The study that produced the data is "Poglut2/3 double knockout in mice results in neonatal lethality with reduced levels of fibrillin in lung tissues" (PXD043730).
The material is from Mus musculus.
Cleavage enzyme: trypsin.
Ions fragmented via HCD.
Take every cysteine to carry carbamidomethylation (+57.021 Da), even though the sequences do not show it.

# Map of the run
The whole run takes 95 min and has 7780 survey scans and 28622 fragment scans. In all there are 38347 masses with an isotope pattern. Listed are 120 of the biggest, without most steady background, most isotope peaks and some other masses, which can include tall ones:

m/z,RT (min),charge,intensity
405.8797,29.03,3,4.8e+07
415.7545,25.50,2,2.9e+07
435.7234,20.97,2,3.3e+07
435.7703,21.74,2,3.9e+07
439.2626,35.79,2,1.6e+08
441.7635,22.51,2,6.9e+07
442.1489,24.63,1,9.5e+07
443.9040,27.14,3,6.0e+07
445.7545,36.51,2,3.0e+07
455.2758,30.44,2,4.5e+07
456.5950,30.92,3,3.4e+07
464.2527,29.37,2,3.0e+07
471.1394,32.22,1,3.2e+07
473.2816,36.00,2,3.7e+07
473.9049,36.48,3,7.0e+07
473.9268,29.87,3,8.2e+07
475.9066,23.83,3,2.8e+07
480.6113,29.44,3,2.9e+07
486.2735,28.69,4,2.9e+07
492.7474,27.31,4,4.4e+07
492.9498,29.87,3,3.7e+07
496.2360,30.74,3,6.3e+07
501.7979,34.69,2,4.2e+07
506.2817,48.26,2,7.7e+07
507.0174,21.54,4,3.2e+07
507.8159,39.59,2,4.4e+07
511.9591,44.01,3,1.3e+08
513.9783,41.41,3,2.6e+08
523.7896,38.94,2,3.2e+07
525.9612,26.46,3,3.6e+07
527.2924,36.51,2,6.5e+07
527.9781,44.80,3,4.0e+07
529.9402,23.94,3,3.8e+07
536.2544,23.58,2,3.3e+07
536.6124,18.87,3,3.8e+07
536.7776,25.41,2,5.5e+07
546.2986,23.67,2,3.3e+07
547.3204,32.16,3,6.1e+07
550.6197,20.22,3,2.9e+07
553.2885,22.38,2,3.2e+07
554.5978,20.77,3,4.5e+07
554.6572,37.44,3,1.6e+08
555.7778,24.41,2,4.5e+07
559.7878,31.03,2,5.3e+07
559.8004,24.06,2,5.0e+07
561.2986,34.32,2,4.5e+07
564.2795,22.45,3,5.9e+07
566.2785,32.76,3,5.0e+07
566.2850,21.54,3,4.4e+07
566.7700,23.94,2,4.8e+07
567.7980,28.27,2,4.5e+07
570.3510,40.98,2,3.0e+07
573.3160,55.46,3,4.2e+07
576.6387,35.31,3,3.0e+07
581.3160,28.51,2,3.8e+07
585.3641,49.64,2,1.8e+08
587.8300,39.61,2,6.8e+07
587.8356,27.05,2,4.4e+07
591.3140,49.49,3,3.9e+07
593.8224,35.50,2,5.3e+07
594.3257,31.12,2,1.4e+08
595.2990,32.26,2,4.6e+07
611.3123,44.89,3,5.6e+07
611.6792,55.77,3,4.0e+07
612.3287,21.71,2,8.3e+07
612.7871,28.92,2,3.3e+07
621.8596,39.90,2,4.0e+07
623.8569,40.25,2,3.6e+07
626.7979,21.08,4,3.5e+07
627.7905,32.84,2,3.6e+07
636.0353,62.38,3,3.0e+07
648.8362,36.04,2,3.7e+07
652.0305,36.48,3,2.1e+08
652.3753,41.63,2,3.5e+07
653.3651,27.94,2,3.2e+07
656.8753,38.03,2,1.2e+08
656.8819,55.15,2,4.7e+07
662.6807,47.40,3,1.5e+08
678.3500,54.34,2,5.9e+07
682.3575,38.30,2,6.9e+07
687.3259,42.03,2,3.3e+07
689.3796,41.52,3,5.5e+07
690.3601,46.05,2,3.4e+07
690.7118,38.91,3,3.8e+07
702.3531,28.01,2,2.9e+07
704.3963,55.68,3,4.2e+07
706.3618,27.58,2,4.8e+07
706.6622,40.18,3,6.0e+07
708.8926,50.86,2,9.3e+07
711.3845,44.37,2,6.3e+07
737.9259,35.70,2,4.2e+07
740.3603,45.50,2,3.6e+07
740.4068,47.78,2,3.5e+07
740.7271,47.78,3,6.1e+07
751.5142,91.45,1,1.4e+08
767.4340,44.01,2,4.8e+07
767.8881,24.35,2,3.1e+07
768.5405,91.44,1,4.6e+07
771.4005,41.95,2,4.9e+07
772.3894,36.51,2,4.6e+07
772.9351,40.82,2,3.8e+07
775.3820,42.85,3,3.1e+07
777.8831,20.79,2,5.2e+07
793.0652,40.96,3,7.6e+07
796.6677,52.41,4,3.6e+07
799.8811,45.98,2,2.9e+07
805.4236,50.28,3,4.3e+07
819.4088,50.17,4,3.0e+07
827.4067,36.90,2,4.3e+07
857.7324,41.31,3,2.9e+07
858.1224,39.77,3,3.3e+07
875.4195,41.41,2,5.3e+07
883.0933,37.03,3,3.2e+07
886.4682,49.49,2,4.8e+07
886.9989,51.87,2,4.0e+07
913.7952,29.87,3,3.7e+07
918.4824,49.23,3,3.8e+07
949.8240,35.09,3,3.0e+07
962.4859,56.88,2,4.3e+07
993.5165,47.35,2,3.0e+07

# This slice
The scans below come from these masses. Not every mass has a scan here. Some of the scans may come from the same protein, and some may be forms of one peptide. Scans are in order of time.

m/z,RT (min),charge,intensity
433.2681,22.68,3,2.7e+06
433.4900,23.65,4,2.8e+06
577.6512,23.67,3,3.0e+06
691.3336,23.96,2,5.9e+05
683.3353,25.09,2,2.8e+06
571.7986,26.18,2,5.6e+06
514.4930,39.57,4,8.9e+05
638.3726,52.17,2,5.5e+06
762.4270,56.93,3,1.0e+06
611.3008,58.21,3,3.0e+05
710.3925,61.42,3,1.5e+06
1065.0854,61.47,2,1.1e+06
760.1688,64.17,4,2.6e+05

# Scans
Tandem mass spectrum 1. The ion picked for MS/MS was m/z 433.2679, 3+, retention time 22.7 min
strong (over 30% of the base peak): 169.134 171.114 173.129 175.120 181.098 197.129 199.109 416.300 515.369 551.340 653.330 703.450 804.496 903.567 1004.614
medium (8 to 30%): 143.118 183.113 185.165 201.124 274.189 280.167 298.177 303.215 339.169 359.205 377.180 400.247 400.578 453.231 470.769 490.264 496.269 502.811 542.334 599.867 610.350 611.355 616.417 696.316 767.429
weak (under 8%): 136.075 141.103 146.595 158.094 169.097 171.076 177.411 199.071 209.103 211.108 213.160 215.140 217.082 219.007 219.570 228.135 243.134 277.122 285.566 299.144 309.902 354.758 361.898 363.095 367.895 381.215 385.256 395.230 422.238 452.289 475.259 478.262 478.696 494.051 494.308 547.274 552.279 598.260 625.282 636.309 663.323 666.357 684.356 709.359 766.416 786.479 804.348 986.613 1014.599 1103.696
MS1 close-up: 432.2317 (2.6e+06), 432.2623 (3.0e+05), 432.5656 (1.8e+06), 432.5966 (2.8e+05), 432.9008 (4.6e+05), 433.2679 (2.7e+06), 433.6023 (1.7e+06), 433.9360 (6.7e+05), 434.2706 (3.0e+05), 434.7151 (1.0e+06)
ID: VPPTVTSTVLKR
Assignment confidence: very strong
Labelled peaks: y1-NH3 at 158.094 | a2 at 169.134 | internal PT-CO at 171.114 | internal TV-CO at 173.129 | y1 at 175.120 | internal PT-H2O at 181.098 | internal TV-H2O at 183.113 | internal VL-CO at 185.165 | b2 at 197.129 | internal PT at 199.109 | internal TV at 201.124 | internal VL at 213.160 | internal PTV-H2O at 280.167 | internal PTV at 298.177 | y2 at 303.215 | y10^3+ at 367.895 | b4 at 395.230 | y11^3+ at 400.247 | y11^3+ M+1 at 400.578 | y3 at 416.300 | y8^2+ at 452.289 | y9^2+ at 502.811 | y4 at 515.369 | y10-H2O^2+ at 542.334 | y10^2+ at 551.340 | y11^2+ at 599.867 | y5 at 616.417 | y6 at 703.450 | y7 at 804.496 | y8 at 903.567 | y9-H2O at 986.613 | y9 at 1004.614

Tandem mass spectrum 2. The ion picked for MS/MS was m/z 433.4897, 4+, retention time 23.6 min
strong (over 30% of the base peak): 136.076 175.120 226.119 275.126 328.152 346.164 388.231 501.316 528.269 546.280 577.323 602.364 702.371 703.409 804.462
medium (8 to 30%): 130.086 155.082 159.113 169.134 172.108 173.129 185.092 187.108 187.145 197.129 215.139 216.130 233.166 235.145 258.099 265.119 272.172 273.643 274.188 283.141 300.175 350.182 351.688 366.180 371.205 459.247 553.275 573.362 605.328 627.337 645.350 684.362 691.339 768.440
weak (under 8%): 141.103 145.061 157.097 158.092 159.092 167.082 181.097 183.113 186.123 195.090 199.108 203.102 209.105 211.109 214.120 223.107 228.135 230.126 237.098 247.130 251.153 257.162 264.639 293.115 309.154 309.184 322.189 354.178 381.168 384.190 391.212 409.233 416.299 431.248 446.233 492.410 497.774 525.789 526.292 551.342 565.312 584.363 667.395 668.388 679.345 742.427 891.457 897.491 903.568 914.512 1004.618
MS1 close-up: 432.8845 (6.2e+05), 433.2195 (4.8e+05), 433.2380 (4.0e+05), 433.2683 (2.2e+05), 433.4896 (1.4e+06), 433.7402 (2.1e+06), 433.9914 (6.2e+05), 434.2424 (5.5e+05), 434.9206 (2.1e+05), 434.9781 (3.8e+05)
ID: HHALSVGPQTTTLNVR
Assignment confidence: very strong
Labelled peaks: internal GP at 155.082 | internal VG at 157.097 | y1-NH3 at 158.092 | internal SV-CO at 159.113 | y1 at 175.120 | internal TT-H2O at 185.092 | internal NV-CO at 186.123 | internal SV at 187.108 | internal TL-CO at 187.145 | internal TL-H2O at 197.129 | internal TT at 203.102 | internal HA at 209.105 | internal NV at 214.120 | internal TL at 215.139 | internal PQ at 226.119 | internal LN at 228.135 | b4^2+ at 230.126 | a2 at 247.130 | y2-NH3 at 257.162 | b5-H2O^2+ at 264.639 | b5^2+ at 273.643 | y2 at 274.188 | b2 at 275.126 | internal GPQ at 283.141 | internal HAL at 322.189 | b3-H2O at 328.152 | b3 at 346.164 | b7^2+ at 351.688 | y3-NH3 at 371.205 | internal GPQT at 384.190 | y3 at 388.231 | b8-H2O^2+ at 391.212 | b4 at 459.247 | y4 at 501.316 | b5-H2O at 528.269 | b5 at 546.280 | y5 at 602.364 | b6-H2O at 627.337 | b6 at 645.350 | b7-H2O at 684.362 | b7 at 702.371 | y6 at 703.409 | y7 at 804.462 | y8-H2O at 914.512

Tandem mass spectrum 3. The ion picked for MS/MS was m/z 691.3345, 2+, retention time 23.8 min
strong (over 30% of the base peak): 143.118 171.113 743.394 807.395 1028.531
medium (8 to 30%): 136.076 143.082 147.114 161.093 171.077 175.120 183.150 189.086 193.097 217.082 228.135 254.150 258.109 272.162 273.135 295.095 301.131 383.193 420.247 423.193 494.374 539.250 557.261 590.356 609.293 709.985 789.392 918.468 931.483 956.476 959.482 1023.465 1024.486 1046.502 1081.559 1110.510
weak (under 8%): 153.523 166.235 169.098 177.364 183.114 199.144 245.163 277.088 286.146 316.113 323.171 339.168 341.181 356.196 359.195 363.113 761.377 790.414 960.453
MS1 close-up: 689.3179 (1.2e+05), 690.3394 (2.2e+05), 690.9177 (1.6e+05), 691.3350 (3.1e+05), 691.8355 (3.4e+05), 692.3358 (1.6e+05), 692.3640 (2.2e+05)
ID: GLTSSEPTSVM(ox)EK
Assignment confidence: very strong
Labelled peaks: a2 at 143.118 | y1 at 147.114 | b2 at 171.113 | b3-H2O at 254.150 | b3 at 272.162 | b4-H2O at 341.181 | b4 at 359.195 | y3 at 423.193 | b6-H2O at 557.261 | y5 at 609.293 | y7-CH4SO at 743.394 | y7-H2O at 789.392 | y7 at 807.395 | a10 at 931.483 | b10 at 959.482 | y9 at 1023.465 | y10-CH4SO at 1046.502 | y10 at 1110.510

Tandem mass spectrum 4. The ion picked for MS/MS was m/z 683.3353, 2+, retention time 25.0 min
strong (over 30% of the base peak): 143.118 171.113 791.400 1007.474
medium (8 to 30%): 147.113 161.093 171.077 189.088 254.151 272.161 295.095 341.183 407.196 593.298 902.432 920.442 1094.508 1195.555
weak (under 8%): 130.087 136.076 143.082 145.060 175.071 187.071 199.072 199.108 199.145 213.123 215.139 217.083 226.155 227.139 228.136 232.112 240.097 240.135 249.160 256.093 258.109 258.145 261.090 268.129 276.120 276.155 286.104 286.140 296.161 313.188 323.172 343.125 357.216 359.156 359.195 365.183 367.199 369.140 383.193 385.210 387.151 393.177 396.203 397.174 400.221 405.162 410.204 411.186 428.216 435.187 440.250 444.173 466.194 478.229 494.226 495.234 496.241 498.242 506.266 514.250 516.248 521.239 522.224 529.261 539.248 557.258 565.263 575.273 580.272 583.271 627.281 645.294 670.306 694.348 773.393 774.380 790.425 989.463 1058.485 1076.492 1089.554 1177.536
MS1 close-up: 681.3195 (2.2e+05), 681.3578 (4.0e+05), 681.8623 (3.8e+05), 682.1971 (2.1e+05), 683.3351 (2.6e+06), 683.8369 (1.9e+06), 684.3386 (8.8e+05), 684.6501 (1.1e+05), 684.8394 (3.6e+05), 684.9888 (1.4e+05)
Against scan 3, the neutral mass is about 16.00 Da lighter. The peaks in common include that scan's b2, b3, b4 and y1. Shifted by that mass: scan 3's y3 to 407.196, y5 to 593.298, y7 to 791.400, y9 to 1007.474, y10 to 1094.508.
ID: GLTSSEPTSVMEK
Assignment confidence: very strong
Labelled peaks: y1-NH3 at 130.087 | a2 at 143.118 | y1 at 147.113 | internal TS-CO at 161.093 | internal TS-H2O at 171.077 | b2 at 171.113 | internal SS at 175.071 | internal TS at 189.088 | internal SE-H2O at 199.072 | internal PT at 199.108 | internal LT at 215.139 | internal SE at 217.083 | b3-H2O at 254.151 | internal TSS-H2O at 258.109 | y2-H2O at 258.145 | internal ME at 261.090 | internal PTS-H2O at 268.129 | b3 at 272.161 | internal TSS at 276.120 | y2 at 276.155 | internal PTS at 286.140 | b4-H2O at 341.183 | b4 at 359.195 | internal PTSV at 385.210 | y7^2+ at 396.203 | internal TSSE at 405.162 | y3 at 407.196 | b5-H2O at 428.216 | y9-H2O^2+ at 495.234 | y4 at 506.266 | internal PTSVM at 516.248 | y10-NH3^2+ at 539.248 | b6-H2O at 557.258 | b6 at 575.273 | y5 at 593.298 | internal PTSVME at 645.294 | y6 at 694.348 | y7-H2O at 773.393 | y7-NH3 at 774.380 | y7 at 791.400 | y8-H2O at 902.432 | y8 at 920.442 | y9-H2O at 989.463 | y9 at 1007.474 | y10-H2O at 1076.492 | y10 at 1094.508 | y11-H2O at 1177.536 | y11 at 1195.555

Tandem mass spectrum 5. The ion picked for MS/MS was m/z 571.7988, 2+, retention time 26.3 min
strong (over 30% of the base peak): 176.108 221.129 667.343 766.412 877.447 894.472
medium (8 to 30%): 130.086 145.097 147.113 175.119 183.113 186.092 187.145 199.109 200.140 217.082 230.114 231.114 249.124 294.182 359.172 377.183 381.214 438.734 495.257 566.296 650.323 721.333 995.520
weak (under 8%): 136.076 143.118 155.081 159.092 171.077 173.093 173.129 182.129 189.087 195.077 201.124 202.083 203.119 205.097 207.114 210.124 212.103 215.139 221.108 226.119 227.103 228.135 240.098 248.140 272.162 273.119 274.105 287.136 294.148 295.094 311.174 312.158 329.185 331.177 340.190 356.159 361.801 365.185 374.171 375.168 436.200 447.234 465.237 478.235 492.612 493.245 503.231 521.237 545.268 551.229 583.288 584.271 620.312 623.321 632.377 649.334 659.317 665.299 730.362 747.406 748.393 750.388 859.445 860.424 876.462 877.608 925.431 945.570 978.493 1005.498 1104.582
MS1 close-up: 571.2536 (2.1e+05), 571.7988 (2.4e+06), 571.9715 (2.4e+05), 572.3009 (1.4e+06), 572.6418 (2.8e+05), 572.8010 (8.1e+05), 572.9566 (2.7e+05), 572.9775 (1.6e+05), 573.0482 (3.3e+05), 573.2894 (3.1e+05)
ID: FTQVTANSFK
Assignment confidence: very strong
Labelled peaks: y1-NH3 at 130.086 | internal TA-CO at 145.097 | y1 at 147.113 | internal TA-H2O at 155.081 | internal TA at 173.093 | internal VT-CO at 173.129 | internal VT-H2O at 183.113 | internal QV-CO at 200.140 | internal VT at 201.124 | internal NS at 202.083 | internal TQ-H2O at 212.103 | a2 at 221.129 | internal QV at 228.135 | internal TQ at 230.114 | b2-H2O at 231.114 | b2 at 249.124 | internal VTA at 272.162 | internal ANS at 273.119 | internal TAN at 287.136 | y2 at 294.182 | internal TQV-H2O at 311.174 | internal TQV at 329.185 | b3-H2O at 359.172 | internal TANS at 374.171 | b3 at 377.183 | y3 at 381.214 | y8-H2O^2+ at 438.734 | y4-NH3 at 478.235 | y4 at 495.257 | y5 at 566.296 | y6-H2O at 649.334 | y6 at 667.343 | y7 at 766.412 | y8-H2O at 876.462 | y8-NH3 at 877.447 | y8 at 894.472 | y9-NH3 at 978.493 | y9 at 995.520

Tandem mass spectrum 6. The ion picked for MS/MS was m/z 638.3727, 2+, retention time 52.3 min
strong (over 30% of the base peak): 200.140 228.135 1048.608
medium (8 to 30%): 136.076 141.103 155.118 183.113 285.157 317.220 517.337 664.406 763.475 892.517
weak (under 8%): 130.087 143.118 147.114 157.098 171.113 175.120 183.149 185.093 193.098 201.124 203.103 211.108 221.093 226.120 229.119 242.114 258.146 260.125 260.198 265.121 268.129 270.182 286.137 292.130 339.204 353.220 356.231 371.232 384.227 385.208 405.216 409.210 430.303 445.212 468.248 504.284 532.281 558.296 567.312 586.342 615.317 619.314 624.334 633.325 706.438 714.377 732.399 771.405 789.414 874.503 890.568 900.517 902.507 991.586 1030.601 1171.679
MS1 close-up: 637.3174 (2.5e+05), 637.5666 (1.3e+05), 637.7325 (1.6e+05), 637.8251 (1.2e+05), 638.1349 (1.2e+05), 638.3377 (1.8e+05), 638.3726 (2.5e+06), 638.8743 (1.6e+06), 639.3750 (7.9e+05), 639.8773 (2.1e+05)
ID: NIGVEVFSLGIK
Assignment confidence: very strong
Labelled peaks: y1-NH3 at 130.087 | internal IG-CO at 143.118 | y1 at 147.114 | internal GV at 157.098 | internal IG at 171.113 | internal SL-H2O at 183.113 | a2 at 200.140 | internal SL at 201.124 | b2-NH3 at 211.108 | b2 at 228.135 | internal VE at 229.119 | internal SLG at 258.146 | y2 at 260.198 | b3-NH3 at 268.129 | internal IGV at 270.182 | b3 at 285.157 | y3 at 317.220 | a4 at 356.231 | internal SLGI at 371.232 | b4 at 384.227 | internal GVEV at 385.208 | internal FSLG at 405.216 | y4 at 430.303 | y5 at 517.337 | y6 at 664.406 | y7 at 763.475 | y8-H2O at 874.503 | y8 at 892.517 | y9 at 991.586 | y10-H2O at 1030.601 | y10 at 1048.608

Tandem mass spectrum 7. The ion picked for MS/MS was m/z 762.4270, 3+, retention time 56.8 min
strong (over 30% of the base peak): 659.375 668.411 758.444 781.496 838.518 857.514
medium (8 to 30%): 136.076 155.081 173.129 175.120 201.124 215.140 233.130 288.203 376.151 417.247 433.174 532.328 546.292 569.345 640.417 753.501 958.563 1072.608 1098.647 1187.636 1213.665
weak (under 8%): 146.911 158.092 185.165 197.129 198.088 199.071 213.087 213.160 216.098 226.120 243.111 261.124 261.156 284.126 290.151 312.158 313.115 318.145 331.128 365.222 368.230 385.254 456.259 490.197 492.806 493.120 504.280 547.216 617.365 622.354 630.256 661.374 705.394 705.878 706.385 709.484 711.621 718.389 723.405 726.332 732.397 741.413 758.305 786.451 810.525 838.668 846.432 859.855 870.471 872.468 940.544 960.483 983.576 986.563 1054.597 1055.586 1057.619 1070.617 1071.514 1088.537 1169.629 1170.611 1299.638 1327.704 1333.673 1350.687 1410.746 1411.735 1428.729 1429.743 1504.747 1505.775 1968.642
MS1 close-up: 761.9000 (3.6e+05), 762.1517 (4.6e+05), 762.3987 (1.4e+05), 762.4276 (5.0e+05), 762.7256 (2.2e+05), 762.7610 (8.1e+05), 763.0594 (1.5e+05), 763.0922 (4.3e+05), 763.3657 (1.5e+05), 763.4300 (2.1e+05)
ID: RLGELVLGPYDNTVVLEELR
Assignment confidence: very strong
Labelled peaks: immonium Y at 136.076 | internal GP at 155.081 | y1-NH3 at 158.092 | internal TV-CO at 173.129 | y1 at 175.120 | internal LV-CO at 185.165 | internal NT-H2O at 198.088 | internal TV at 201.124 | internal LV at 213.160 | internal NT at 216.098 | internal PY-CO at 233.130 | internal PY at 261.124 | y2 at 288.203 | internal DNT-H2O at 313.115 | internal GPY at 318.145 | internal DNT at 331.128 | internal PYD at 376.151 | y3 at 417.247 | internal GPYD at 433.174 | b4 at 456.259 | internal PYDN at 490.197 | y4 at 546.292 | b5 at 569.345 | a6 at 640.417 | y5 at 659.375 | b6 at 668.411 | b13-H2O^2+ at 705.878 | y6-NH3 at 741.413 | a7 at 753.501 | y6 at 758.444 | b7 at 781.496 | a8 at 810.525 | b8 at 838.518 | y7 at 857.514 | y8-H2O at 940.544 | y8 at 958.563 | y9-H2O at 1054.597 | y9-NH3 at 1055.586 | y9 at 1072.608 | b10 at 1098.647 | y10-H2O at 1169.629 | y10-NH3 at 1170.611 | y10 at 1187.636 | b11 at 1213.665 | b12 at 1327.704 | y11-NH3 at 1333.673 | y11 at 1350.687 | b13-H2O at 1410.746 | b13-NH3 at 1411.735 | y12-H2O at 1429.743
Probable co-eluting peptide: EISPDTTLLDLQNNDISELR/3 at m/z 762.73, with y4 at 504.280 | y5 at 617.365 | y6 at 732.397 | y7 at 846.432 | y8 at 960.483 | y9 at 1088.537

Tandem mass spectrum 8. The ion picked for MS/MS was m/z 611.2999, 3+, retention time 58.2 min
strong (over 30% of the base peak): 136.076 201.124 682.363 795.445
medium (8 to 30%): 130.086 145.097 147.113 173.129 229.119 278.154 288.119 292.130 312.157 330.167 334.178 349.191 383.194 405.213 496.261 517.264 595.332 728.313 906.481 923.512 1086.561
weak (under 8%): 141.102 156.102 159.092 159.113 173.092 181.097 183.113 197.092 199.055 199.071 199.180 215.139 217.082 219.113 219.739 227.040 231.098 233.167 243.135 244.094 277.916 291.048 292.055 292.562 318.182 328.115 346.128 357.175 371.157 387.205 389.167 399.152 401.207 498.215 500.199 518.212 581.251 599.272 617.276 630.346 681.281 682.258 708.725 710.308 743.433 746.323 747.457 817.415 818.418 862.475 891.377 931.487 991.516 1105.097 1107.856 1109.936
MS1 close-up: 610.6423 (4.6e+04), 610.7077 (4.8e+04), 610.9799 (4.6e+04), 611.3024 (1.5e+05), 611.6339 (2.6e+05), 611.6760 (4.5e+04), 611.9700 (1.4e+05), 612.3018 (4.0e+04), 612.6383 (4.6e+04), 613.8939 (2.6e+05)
ID: DLTADTEYQISVFAMK
Assignment confidence: very strong
Labelled peaks: y1-NH3 at 130.086 | immonium Y at 136.076 | internal TA-CO at 145.097 | y1 at 147.113 | internal TA at 173.092 | internal DT-H2O at 199.071 | a2 at 201.124 | internal LT at 215.139 | internal DT at 217.082 | internal FA at 219.113 | b2 at 229.119 | internal TE at 231.098 | y2 at 278.154 | internal TAD at 288.119 | internal YQ at 292.130 | b3-H2O at 312.157 | internal VFA at 318.182 | internal DTE-H2O at 328.115 | b3 at 330.167 | internal SVF at 334.178 | internal DTE at 346.128 | y3 at 349.191 | b4-H2O at 383.194 | internal TADT at 389.167 | b4 at 401.207 | internal YQI at 405.213 | y4 at 496.261 | b5-H2O at 498.215 | y5 at 595.332 | b6-H2O at 599.272 | b6 at 617.276 | y6 at 682.363 | b7-H2O at 728.313 | b7 at 746.323 | y7 at 795.445 | b8-H2O at 891.377 | y8-NH3 at 906.481 | y8 at 923.512 | y9 at 1086.561

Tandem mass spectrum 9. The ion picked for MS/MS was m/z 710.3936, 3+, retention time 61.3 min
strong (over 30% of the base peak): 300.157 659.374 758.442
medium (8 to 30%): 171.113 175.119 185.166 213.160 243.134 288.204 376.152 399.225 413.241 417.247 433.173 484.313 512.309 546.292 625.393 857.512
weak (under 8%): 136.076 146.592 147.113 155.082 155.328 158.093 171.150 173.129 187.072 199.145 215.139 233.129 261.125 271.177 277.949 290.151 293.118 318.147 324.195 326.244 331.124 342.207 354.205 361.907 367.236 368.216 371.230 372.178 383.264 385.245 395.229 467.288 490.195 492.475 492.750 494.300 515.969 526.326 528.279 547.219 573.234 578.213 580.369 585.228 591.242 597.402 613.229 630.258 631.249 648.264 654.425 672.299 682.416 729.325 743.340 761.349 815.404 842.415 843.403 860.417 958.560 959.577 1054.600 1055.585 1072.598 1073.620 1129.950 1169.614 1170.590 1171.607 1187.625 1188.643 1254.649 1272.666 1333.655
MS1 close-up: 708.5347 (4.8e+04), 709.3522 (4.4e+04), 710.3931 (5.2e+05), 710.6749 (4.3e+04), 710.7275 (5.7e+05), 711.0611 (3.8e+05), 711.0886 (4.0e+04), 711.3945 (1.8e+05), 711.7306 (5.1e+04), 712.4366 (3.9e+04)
Compared with scan 7, this peptide measures about 156.10 Da lighter. Recurring here: scan 7's y3, y4, y5, y6, y7, y8, y9 and y10. Moved by the same mass: scan 7's b4 to 300.157 (b3 here), b5 to 413.241 (b4 here), b6 to 512.309 (b5 here), b7 to 625.393 (b6 here), b8 to 682.416 (b7 here).
ID: LGELVLGPYDNTVVLEELR
Assignment confidence: very strong
Labelled peaks: immonium Y at 136.076 | internal GP at 155.082 | y1-NH3 at 158.093 | b2 at 171.113 | internal VV-CO at 171.150 | y1 at 175.119 | internal LV-CO at 185.166 | internal GE at 187.072 | internal VV at 199.145 | internal LV at 213.160 | internal EL-CO at 215.139 | internal PY-CO at 233.129 | internal EL at 243.134 | internal PY at 261.125 | y2-NH3 at 271.177 | y2 at 288.204 | b3 at 300.157 | internal GPY at 318.147 | internal LVL at 326.244 | internal DNT at 331.124 | internal VLGP at 367.236 | internal LEE at 372.178 | internal PYD at 376.152 | internal LVLG at 383.264 | a4 at 385.245 | b4-H2O at 395.229 | internal GELV at 399.225 | b4 at 413.241 | y3 at 417.247 | internal GPYD at 433.173 | a5 at 484.313 | internal PYDN at 490.195 | b5-H2O at 494.300 | b5 at 512.309 | y4-H2O at 528.279 | y4 at 546.292 | internal PYDNT at 591.242 | a6 at 597.402 | b6 at 625.393 | a7 at 654.425 | y5 at 659.374 | b7 at 682.416 | y6 at 758.442 | y7 at 857.512 | y8 at 958.560 | y9-H2O at 1054.600 | y9-NH3 at 1055.585 | y9 at 1072.598 | y10-H2O at 1169.614 | b11 at 1171.607 | y10 at 1187.625 | b12-H2O at 1254.649

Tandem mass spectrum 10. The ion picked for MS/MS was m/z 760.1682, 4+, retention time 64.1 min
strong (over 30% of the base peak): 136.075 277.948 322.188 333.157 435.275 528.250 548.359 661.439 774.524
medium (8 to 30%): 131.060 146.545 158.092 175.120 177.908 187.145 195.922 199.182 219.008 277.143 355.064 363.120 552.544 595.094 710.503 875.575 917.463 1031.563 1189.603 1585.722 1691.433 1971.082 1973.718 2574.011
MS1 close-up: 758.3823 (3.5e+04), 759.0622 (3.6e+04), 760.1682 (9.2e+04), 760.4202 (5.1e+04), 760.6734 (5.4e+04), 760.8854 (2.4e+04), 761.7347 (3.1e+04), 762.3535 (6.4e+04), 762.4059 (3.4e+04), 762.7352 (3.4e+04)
ID: NAFINQPTAELHPNGLPPSYTIILLFR selected as M+1
Assignment confidence: strong
Other possibilities: NAFINQPTAELHPN(deam)GLPPSYTIILLFR [very weak]
The extra dalton could be deamidation or an isotope peak.
Labelled peaks (first sequence): immonium Y at 136.075 | a2 at 158.092 | y1 at 175.120 | y2 at 322.188 | b3 at 333.157 | y3 at 435.275 | y4 at 548.359 | y5 at 661.439 | y6 at 774.524 | y7 at 875.575

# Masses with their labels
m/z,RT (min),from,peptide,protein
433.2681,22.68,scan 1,VPPTVTSTVLKR,Col12a1
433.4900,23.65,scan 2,HHALSVGPQTTTLNVR,Col12a1
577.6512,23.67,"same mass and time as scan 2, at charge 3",HHALSVGPQTTTLNVR,Col12a1
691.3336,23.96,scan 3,GLTSSEPTSVM(ox)EK,Col12a1
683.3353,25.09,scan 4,GLTSSEPTSVMEK,Col12a1
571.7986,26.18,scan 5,FTQVTANSFK,Col12a1
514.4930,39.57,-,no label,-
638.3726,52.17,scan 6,NIGVEVFSLGIK,Col12a1
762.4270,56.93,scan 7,RLGELVLGPYDNTVVLEELR,Col12a1
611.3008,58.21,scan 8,DLTADTEYQISVFAMK,Col12a1
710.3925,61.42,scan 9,LGELVLGPYDNTVVLEELR,Col12a1
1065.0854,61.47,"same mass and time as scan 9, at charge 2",LGELVLGPYDNTVVLEELR,Col12a1
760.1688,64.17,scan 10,NAFINQPTAELHPNGLPPSYTIILLFR selected as M+1,Col12a1

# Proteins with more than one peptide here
- Scans 1, 2, 3, 4, 5, 6, 7, 8, 9 and 10: 9 peptides of Collagen alpha-1(XII) chain (Col12a1, Q60847). These scans cover residues 266-277, 377-421, 640-649, 1043-1054, 1129-1148 and 2560-2586 of its 3120 residues.